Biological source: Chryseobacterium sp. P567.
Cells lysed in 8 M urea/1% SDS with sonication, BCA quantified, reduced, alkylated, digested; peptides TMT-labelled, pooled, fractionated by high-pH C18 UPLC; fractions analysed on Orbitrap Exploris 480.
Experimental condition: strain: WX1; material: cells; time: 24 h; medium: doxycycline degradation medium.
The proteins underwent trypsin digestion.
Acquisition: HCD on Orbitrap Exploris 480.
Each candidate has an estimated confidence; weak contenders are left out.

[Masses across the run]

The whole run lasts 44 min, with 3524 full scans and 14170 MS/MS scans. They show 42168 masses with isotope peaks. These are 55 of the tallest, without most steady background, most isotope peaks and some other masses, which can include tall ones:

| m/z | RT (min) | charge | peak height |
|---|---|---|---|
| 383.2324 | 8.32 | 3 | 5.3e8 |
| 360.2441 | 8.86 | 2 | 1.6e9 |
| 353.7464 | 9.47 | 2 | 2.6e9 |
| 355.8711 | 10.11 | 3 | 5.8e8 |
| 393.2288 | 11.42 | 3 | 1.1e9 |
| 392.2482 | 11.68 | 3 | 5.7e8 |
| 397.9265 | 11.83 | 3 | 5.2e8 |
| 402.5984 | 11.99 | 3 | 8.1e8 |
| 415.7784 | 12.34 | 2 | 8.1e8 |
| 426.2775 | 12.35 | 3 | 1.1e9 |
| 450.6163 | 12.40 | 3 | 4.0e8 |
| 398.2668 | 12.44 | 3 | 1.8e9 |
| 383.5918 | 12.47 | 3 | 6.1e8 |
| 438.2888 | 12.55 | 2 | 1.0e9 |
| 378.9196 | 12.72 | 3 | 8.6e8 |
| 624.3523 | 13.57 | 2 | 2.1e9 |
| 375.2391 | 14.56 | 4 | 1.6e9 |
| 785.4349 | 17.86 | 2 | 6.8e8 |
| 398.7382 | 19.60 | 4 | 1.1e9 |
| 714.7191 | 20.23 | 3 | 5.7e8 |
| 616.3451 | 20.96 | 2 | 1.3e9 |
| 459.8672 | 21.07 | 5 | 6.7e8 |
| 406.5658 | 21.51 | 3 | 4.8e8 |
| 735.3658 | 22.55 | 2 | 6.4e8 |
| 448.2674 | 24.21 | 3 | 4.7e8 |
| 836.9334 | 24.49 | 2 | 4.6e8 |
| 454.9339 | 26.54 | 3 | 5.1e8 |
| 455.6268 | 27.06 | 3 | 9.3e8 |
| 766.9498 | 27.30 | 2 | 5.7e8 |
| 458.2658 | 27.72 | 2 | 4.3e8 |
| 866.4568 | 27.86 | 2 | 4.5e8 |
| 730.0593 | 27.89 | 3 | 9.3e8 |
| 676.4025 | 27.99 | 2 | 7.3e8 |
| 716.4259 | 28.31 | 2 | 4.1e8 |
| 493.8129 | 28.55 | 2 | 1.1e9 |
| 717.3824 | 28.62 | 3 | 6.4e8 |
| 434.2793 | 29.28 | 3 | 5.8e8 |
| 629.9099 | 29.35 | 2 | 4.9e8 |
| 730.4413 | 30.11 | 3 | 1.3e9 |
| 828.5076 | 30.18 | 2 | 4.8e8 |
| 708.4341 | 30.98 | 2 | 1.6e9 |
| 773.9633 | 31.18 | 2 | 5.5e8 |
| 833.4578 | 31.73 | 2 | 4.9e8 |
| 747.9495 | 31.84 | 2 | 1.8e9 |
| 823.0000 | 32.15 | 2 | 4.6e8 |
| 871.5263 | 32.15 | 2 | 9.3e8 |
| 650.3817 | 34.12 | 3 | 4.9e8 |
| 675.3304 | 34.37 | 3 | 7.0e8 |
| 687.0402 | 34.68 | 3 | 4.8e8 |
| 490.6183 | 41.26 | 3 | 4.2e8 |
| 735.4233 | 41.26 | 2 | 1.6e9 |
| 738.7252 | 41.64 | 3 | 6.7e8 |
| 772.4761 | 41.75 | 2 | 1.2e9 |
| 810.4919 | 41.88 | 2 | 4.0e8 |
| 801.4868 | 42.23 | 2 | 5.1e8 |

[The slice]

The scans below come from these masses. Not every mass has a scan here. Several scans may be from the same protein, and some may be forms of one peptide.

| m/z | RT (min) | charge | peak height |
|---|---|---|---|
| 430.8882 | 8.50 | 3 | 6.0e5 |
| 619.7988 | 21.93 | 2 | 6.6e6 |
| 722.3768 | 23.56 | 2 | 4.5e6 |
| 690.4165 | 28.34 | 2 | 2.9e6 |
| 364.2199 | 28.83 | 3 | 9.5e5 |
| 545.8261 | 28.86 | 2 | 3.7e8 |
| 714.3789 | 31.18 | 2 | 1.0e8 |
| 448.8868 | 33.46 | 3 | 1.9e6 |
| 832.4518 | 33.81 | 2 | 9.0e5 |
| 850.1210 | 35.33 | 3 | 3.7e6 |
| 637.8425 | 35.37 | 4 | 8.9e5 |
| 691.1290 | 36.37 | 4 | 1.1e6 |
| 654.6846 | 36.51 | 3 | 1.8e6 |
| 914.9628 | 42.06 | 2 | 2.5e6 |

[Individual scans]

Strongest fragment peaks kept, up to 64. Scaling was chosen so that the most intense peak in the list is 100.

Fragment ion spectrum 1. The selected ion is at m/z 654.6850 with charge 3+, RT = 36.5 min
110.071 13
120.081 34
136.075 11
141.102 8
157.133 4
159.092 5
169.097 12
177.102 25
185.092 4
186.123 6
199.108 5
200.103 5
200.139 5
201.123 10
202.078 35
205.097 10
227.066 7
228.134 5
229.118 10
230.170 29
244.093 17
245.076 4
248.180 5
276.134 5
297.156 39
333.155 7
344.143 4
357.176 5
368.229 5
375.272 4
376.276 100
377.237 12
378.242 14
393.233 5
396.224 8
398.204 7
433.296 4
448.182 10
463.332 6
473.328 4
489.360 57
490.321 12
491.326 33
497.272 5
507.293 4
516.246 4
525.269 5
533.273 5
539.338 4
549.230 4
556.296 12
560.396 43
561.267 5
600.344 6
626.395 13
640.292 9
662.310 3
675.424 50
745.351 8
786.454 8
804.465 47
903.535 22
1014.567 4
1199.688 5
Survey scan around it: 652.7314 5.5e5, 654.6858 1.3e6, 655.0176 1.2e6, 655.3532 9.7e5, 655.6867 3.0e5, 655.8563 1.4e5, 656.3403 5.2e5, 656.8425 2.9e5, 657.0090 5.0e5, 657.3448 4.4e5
Putative IDs:
* GFQDLTTPAQVEDALK[TMT6plex] (prob. 0.99)
Explained peaks: {"120.081": "imm F", "141.102": "internal PA-CO", "169.097": "internal PA", "177.102": "a2", "199.108": "internal TP", "200.103": "internal AQ", "200.139": "internal QV-CO", "201.123": "internal DL-CO", "205.097": "b2", "227.066": "internal ED-H2O", "228.134": "internal QV", "229.118": "internal DL", "230.170": "tag ion", "244.093": "internal QD", "245.076": "internal ED", "276.134": "internal FQ", "297.156": "internal PAQ", "333.155": "b3", "344.143": "internal VED", "357.176": "internal QDL", "376.276": "y1", "396.224": "internal PAQV", "398.204": "internal TPAQ", "448.182": "b4", "489.360": "y2", "507.293": "y7-H2O(2+)", "525.269": "internal PAQVE", "533.273": "a5", "560.396": "y3", "561.267": "b5", "600.344": "y9(2+)", "640.292": "internal PAQVED", "662.310": "b6", "675.424": "y4", "745.351": "b7-H2O", "786.454": "y5-H2O", "804.465": "y5", "903.535": "y6", "1014.567": "y7-NH3", "1199.688": "y9"}

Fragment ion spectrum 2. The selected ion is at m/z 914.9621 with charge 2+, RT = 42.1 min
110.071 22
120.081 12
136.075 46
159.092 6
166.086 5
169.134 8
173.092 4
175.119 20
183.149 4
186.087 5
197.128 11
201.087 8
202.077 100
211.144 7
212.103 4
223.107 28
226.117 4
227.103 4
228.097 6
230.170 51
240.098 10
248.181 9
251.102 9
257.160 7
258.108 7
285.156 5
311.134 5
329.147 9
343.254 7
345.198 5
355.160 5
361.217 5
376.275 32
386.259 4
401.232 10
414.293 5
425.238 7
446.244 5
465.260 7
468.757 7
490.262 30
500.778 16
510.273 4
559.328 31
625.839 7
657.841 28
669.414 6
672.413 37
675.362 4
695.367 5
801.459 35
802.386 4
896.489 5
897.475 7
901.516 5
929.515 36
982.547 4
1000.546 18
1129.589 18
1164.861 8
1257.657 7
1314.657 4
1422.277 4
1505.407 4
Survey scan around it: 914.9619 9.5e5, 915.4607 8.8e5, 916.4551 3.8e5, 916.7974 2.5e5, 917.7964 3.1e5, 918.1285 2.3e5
Putative IDs:
* [TMT6plex]-DTLIEQAEQGVSYF (prob. 0.99)
Explained peaks: {"120.081": "imm F", "136.075": "imm Y", "166.086": "y1", "230.170": "tag ion", "285.156": "internal QGV", "329.147": "y2", "345.198": "b1", "446.244": "b2", "559.328": "b3", "672.413": "b4", "801.459": "b5", "901.516": "a6", "929.515": "b6", "982.547": "b7-H2O", "1000.546": "b7", "1129.589": "b8", "1257.657": "b9", "1314.657": "b10"}

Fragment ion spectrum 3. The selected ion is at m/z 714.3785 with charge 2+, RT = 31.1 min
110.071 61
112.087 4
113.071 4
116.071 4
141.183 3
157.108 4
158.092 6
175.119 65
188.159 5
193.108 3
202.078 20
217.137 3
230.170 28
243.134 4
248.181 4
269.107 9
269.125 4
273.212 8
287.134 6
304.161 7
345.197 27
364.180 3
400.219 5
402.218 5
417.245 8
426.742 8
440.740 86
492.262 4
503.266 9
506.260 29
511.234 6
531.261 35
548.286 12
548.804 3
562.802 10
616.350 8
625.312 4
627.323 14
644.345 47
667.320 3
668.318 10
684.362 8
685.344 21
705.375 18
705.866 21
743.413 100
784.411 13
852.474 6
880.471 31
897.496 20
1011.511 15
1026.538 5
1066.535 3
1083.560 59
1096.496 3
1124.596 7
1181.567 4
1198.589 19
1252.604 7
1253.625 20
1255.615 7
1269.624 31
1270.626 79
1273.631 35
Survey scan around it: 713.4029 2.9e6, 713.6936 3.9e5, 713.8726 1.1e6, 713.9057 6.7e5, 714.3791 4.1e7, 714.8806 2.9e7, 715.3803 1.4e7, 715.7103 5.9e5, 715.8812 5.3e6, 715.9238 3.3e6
Putative IDs:
* [TMT6plex]-DGELVHMLER (prob. 0.99)
Explained peaks: {"110.071": "imm H", "112.087": "imm R-NH3", "157.108": "y1-H2O", "158.092": "y1-NH3", "175.119": "y1", "230.170": "tag ion", "243.134": "internal EL", "269.107": "internal HM", "287.134": "y2-NH3", "304.161": "y2", "345.197": "b1", "400.219": "y3-NH3", "402.218": "b2", "417.245": "y3", "440.740": "b6(2+)", "503.266": "a3", "506.260": "b7(2+)", "511.234": "internal HMLE", "531.261": "b3", "548.286": "y4", "562.802": "b8(2+)", "616.350": "a4", "627.323": "b9(2+)", "644.345": "b4", "668.318": "y5-NH3", "685.344": "y5", "705.375": "precursor-H2O(2+)", "705.866": "precursor-NH3(2+)", "743.413": "b5", "784.411": "y6", "852.474": "a6", "880.471": "b6", "897.496": "y7", "1011.511": "b7", "1026.538": "y8", "1066.535": "y9-NH3", "1083.560": "y9", "1124.596": "b8"}

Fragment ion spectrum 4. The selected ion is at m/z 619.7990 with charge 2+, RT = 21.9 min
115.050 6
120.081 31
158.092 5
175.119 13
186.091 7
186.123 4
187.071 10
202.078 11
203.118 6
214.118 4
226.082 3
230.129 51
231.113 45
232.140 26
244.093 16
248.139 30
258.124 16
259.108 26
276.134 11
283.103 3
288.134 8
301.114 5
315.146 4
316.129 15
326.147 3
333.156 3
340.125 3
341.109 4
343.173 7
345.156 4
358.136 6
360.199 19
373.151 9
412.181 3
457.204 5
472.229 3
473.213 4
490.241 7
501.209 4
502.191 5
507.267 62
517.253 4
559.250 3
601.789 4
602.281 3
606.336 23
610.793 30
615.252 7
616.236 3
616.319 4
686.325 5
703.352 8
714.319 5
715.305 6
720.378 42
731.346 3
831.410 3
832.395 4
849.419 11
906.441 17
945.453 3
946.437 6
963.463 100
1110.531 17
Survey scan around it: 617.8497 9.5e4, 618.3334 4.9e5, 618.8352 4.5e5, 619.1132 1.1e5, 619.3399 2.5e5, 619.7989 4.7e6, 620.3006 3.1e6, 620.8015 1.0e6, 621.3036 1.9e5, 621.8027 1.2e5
Putative IDs:
* QFGGENVFQGR (prob. 0.99)
Explained peaks: {"115.050": "internal GG", "120.081": "imm F", "158.092": "y1-NH3", "175.119": "y1", "186.123": "internal NV-CO", "187.071": "internal GE", "214.118": "internal NV", "226.082": "internal EN-H2O", "232.140": "y2", "244.093": "internal EN", "248.139": "a2", "258.124": "b2-H2O", "259.108": "b2-NH3", "276.134": "b2", "283.103": "internal GEN-H2O", "301.114": "internal GEN", "315.146": "b3-H2O", "316.129": "b3-NH3", "333.156": "b3", "343.173": "y3-NH3", "358.136": "internal GGEN", "360.199": "y3", "373.151": "b4-NH3", "490.241": "y4-NH3", "501.209": "b5-H2O", "502.191": "b5-NH3", "507.267": "y4", "606.336": "y5", "610.793": "precursor-H2O(2+)", "615.252": "b6-H2O", "616.236": "b6-NH3", "703.352": "y6-NH3", "714.319": "b7-H2O", "715.305": "b7-NH3", "720.378": "y6", "831.410": "y7-H2O", "832.395": "y7-NH3", "849.419": "y7", "906.441": "y8", "945.453": "y9-H2O", "946.437": "y9-NH3", "963.463": "y9", "1110.531": "y10"}

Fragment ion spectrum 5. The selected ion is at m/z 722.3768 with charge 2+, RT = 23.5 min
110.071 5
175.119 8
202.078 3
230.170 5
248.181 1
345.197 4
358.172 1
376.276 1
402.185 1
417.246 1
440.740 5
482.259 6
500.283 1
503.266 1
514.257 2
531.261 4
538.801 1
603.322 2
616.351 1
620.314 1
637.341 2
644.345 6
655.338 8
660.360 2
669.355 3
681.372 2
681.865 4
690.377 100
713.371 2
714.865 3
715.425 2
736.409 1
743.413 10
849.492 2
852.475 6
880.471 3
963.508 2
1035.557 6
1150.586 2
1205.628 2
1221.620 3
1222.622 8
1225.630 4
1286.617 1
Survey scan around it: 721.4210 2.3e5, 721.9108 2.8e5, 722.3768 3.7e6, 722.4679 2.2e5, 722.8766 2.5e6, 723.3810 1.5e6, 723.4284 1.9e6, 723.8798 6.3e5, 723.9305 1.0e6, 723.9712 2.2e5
Relative to scan 3, the neutral mass is about 16.00 Da heavier. Recurring here: that scan's b1, b3, b4, b5, b6, b6(2+), y1 and y3. Shifted by that mass, divided by the ion's charge: scan 3's b7(2+) to 514.257.
Putative IDs:
* [TMT6plex]-DGELVHM[Oxidation]LER (prob. 0.99)
Explained peaks: {"110.071": "imm H", "175.119": "y1", "230.170": "tag ion", "345.197": "b1", "417.246": "y3", "440.740": "b6(2+)", "500.283": "y4-CH4SO", "503.266": "a3", "514.257": "b7(2+)", "531.261": "b3", "616.351": "a4", "637.341": "y5-CH4SO", "644.345": "b4", "690.377": "precursor-CH4SO(2+)", "713.371": "precursor-H2O(2+)", "736.409": "y6-CH4SO", "743.413": "b5", "849.492": "y7-CH4SO", "852.475": "a6", "880.471": "b6", "963.508": "b7-CH4SO", "1035.557": "y9-CH4SO", "1205.628": "b9-CH4SO"}

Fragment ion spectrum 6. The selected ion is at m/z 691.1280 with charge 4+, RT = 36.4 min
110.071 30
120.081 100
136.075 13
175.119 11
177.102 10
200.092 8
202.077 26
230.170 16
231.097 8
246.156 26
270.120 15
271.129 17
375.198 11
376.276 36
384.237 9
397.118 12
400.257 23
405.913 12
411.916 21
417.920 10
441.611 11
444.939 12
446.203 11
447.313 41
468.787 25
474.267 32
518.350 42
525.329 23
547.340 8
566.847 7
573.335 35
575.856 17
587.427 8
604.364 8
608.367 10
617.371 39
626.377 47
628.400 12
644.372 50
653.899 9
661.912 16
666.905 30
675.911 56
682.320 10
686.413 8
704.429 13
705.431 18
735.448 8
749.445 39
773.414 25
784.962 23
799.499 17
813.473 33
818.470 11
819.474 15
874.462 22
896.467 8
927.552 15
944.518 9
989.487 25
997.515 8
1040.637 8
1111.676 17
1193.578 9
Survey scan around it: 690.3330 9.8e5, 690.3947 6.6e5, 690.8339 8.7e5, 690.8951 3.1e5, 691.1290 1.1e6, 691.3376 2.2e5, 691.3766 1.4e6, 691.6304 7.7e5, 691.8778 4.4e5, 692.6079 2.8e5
Putative IDs:
* [TMT6plex]-K[TMT6plex]PDHLTTVFAGFDTEAVVEAR (prob. 0.99)
Explained peaks: {"110.071": "imm H", "120.081": "imm F", "175.119": "y1", "230.170": "tag ion", "231.097": "internal TE", "246.156": "y2", "375.198": "y3", "384.237": "b6(3+)", "400.257": "b3(2+)", "417.920": "b7(3+)", "468.787": "b4(2+)", "474.267": "y4", "525.329": "b5(2+)", "566.847": "b6-H2O(2+)", "573.335": "y5", "575.856": "b6(2+)", "587.427": "b1", "617.371": "b7-H2O(2+)", "626.377": "b7(2+)", "644.372": "y6", "666.905": "b8-H2O(2+)", "675.911": "b8(2+)", "749.445": "b9(2+)", "773.414": "y7", "784.962": "b10(2+)", "813.473": "b11(2+)", "874.462": "y8", "944.518": "b13(2+)", "989.487": "y9", "1193.578": "y11"}

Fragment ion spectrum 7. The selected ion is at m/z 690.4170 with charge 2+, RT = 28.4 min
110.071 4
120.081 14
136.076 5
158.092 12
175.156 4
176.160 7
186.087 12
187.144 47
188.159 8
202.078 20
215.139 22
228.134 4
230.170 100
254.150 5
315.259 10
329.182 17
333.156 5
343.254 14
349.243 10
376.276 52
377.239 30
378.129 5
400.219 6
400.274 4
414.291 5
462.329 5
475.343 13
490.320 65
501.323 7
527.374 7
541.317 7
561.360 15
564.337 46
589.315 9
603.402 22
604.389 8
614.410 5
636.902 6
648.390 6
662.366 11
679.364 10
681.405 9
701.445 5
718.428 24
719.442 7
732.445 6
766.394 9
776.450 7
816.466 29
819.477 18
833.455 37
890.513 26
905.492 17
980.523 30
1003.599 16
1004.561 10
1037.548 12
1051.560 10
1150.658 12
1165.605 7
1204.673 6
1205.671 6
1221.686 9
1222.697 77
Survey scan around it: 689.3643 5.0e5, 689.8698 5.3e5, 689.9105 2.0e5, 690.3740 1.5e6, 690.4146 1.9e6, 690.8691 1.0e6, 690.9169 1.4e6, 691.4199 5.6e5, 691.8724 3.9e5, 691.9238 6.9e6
Putative IDs:
* [TMT6plex]-FIASQEVK[TMT6plex] (prob. 0.99)
Explained peaks: {"120.081": "imm F", "230.170": "tag ion", "349.243": "a1", "376.276": "y1", "377.239": "b1", "400.219": "internal IASQ", "462.329": "a2", "475.343": "y2", "490.320": "b2", "561.360": "b3", "604.389": "y3", "648.390": "b4", "732.445": "y4", "776.450": "b5", "819.477": "y5", "890.513": "y6", "905.492": "b6", "1003.599": "y7", "1004.561": "b7"}

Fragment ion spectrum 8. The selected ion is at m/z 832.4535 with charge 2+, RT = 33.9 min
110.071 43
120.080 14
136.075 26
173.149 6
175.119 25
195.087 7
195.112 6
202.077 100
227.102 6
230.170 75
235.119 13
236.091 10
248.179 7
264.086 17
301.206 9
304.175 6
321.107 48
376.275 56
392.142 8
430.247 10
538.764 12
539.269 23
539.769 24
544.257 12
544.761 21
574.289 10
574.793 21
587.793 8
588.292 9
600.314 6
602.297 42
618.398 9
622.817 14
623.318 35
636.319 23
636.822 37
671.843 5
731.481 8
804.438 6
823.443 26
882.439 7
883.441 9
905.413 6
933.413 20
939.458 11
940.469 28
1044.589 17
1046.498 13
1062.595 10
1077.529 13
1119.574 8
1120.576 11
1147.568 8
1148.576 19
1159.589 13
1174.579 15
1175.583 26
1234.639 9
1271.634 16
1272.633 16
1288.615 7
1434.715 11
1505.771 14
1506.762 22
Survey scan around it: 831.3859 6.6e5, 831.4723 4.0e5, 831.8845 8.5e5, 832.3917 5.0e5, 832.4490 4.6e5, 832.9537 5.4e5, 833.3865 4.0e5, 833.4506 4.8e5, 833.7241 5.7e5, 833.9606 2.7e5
Putative IDs:
* [TMT6plex]-AEGDW[Oxidation]ELLEK[TMT6plex] (prob. 0.70)
* another sequence or form (prob. 0.30)
Explained peaks: {"230.170": "tag ion", "301.206": "b1", "376.275": "y1", "430.247": "b2", "602.297": "b4", "618.398": "y3", "731.481": "y4", "823.443": "precursor-H2O(2+)", "905.413": "a6", "933.413": "b6", "1044.589": "y6-H2O", "1046.498": "b7", "1062.595": "y6", "1159.589": "b8", "1234.639": "y8", "1288.615": "b9"}

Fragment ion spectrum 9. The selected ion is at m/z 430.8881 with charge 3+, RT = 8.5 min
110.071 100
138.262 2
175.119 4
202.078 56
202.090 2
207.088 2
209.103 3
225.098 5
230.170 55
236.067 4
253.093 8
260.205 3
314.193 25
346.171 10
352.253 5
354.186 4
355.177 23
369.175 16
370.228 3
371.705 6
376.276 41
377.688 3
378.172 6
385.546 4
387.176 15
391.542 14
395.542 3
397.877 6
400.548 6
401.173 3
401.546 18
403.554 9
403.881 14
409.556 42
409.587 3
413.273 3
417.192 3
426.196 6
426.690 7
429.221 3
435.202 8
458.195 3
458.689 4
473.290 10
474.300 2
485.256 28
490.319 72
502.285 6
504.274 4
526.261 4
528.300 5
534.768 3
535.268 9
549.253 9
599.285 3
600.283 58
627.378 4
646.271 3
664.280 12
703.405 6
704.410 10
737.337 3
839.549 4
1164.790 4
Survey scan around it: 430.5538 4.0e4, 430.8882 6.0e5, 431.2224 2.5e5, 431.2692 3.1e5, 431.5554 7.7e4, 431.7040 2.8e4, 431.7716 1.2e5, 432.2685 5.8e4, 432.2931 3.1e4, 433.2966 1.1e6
Putative IDs:
* [TMT6plex]-GM[Oxidation]DN[Deamidated]HNK[TMT6plex] (prob. 0.99)
Explained peaks: {"110.071": "imm H", "230.170": "tag ion", "314.193": "y3(2+)", "370.228": "b2-CH4SO", "371.705": "y4(2+)", "376.276": "y1", "401.173": "b5(2+)", "409.556": "precursor-CH4SO(3+)", "429.221": "y5(2+)", "458.195": "b6(2+)", "473.290": "y2-NH3", "485.256": "b3-CH4SO", "490.319": "y2", "549.253": "b3", "600.283": "b4-CH4SO", "627.378": "y3", "646.271": "b4-H2O", "664.280": "b4", "737.337": "b5-CH4SO"}

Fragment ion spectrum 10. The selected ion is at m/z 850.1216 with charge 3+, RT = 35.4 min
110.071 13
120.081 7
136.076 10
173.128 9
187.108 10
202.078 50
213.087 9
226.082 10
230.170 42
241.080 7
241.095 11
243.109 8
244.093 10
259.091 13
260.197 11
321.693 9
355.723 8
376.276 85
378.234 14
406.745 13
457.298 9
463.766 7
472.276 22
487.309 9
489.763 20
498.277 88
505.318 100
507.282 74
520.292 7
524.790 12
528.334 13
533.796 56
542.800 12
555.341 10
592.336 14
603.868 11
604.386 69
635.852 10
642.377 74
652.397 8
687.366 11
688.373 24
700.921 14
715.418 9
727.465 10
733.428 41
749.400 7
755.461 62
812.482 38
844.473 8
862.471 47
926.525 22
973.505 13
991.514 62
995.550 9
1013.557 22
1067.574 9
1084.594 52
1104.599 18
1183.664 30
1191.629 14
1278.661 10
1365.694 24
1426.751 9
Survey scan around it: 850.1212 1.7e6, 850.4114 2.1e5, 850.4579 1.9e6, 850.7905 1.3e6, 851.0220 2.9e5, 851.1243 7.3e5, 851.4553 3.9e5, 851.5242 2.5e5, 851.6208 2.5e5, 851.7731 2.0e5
Putative IDs:
* [TMT6plex]-INANIGNSAVSSSIEEEVEK[TMT6plex] (prob. 0.99)
Explained peaks: {"187.108": "internal VS", "230.170": "tag ion", "241.080": "internal EE-H2O", "259.091": "internal EE", "376.276": "y1", "457.298": "b2", "487.309": "y2-H2O", "505.318": "y2", "528.334": "b3", "604.386": "y3", "642.377": "b4", "715.418": "y4-H2O", "727.465": "a5", "733.428": "y4", "755.461": "b5", "812.482": "b6", "862.471": "y5", "926.525": "b7", "973.505": "y6-H2O", "991.514": "y6", "995.550": "b8-H2O", "1013.557": "b8", "1067.574": "b9-NH3", "1084.594": "b9", "1104.599": "y7", "1183.664": "b10", "1191.629": "y8", "1278.661": "y9", "1365.694": "y10", "1426.751": "b13-H2O"}

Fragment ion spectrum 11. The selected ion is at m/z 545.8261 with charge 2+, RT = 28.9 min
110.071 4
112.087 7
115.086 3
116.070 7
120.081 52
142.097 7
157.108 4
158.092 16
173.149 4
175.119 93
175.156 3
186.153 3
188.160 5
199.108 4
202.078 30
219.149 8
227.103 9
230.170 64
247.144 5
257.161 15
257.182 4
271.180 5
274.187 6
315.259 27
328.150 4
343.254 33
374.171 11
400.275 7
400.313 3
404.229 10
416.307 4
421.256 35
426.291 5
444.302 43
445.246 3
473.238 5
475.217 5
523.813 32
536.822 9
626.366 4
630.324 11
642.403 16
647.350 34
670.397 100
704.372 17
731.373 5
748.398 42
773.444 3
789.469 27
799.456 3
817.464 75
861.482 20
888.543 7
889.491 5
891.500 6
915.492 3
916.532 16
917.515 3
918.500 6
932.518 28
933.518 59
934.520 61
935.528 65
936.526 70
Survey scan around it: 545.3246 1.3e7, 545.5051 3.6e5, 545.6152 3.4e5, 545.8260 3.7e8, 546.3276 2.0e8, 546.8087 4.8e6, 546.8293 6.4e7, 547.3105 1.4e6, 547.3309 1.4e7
Putative IDs:
* [TMT6plex]-ITPEFVR (prob. 0.95)
Explained peaks: {"112.087": "imm R-NH3", "120.081": "imm F", "157.108": "y1-H2O", "158.092": "y1-NH3", "175.119": "y1", "199.108": "internal TP", "219.149": "internal FV-CO", "227.103": "internal PE", "230.170": "tag ion", "247.144": "internal FV", "257.161": "y2-NH3", "274.187": "y2", "315.259": "a1", "328.150": "internal TPE", "343.254": "b1", "374.171": "internal PEF", "404.229": "y3-NH3", "416.307": "a2", "421.256": "y3", "426.291": "b2-H2O", "444.302": "b2", "473.238": "internal PEFV", "475.217": "internal TPEF", "536.822": "precursor-H2O(2+)", "630.324": "y5-NH3", "642.403": "a4", "647.350": "y5", "670.397": "b4", "731.373": "y6-NH3", "748.398": "y6", "789.469": "a5", "799.456": "b5-H2O", "817.464": "b5", "888.543": "a6", "916.532": "b6"}

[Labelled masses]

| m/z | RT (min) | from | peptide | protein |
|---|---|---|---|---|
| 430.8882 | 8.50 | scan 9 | [TMT6plex]-GM[Oxidation]DN[Deamidated]HNK[TMT6plex] | Bifunctional aconitate hydratase 2/2-methylisocitrate dehydratase (A0A411DP37) |
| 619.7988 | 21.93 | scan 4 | QFGGENVFQGR | Bifunctional aconitate hydratase 2/2-methylisocitrate dehydratase (A0A411DP37) |
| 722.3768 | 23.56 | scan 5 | [TMT6plex]-DGELVHM[Oxidation]LER | BrxA/BrxB family bacilliredoxin (A0A1Z3W628) |
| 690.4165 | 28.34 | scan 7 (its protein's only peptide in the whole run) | [TMT6plex]-FIASQEVK[TMT6plex] | Hydroxyacid dehydrogenase (A0AAD0YUR9) (rests on one peptide) |
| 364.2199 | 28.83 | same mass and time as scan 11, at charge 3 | [TMT6plex]-ITPEFVR | thiC |
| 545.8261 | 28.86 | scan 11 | [TMT6plex]-ITPEFVR | thiC |
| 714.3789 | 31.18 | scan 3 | [TMT6plex]-DGELVHMLER | BrxA/BrxB family bacilliredoxin (A0A1Z3W628) |
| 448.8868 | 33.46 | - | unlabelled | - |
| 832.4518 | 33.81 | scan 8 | [TMT6plex]-AEGDW[Oxidation]ELLEK[TMT6plex] (uncertain) | Bifunctional aconitate hydratase 2/2-methylisocitrate dehydratase (A0A411DP37), if the peptide is right |
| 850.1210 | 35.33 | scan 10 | [TMT6plex]-INANIGNSAVSSSIEEEVEK[TMT6plex] | a variant or close relative of thiC |
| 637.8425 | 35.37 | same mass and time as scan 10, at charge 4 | [TMT6plex]-INANIGNSAVSSSIEEEVEK[TMT6plex] | a variant or close relative of thiC |
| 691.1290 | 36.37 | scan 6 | [TMT6plex]-K[TMT6plex]PDHLTTVFAGFDTEAVVEAR | BrxA/BrxB family bacilliredoxin (A0A1Z3W628) |
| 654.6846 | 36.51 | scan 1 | GFQDLTTPAQVEDALK[TMT6plex] | BrxA/BrxB family bacilliredoxin (A0A1Z3W628) |
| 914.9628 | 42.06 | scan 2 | [TMT6plex]-DTLIEQAEQGVSYF | thiC |

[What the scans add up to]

- Scans 1, 3, 5 and 6: 3 peptides of BrxA/BrxB family bacilliredoxin (EG352_14525, A0A1Z3W628, Chryseobacterium indologenes). These scans cover residues 18-33, 66-86 and 104-113 of its 136 residues.
- Scans 2, 10 and 11: 3 peptides of Phosphomethylpyrimidine synthase (thiC, A0AAD1DWB7, Chryseobacterium indologenes) or of its close relatives.
- Scans 4 and 9: 2 peptides of Bifunctional aconitate hydratase 2/2-methylisocitrate dehydratase (EU348_13130, A0A411DP37, Chryseobacterium indologenes). These scans cover residues 597-607 and 663-669 of its 927 residues. Scan 8 may belong here too.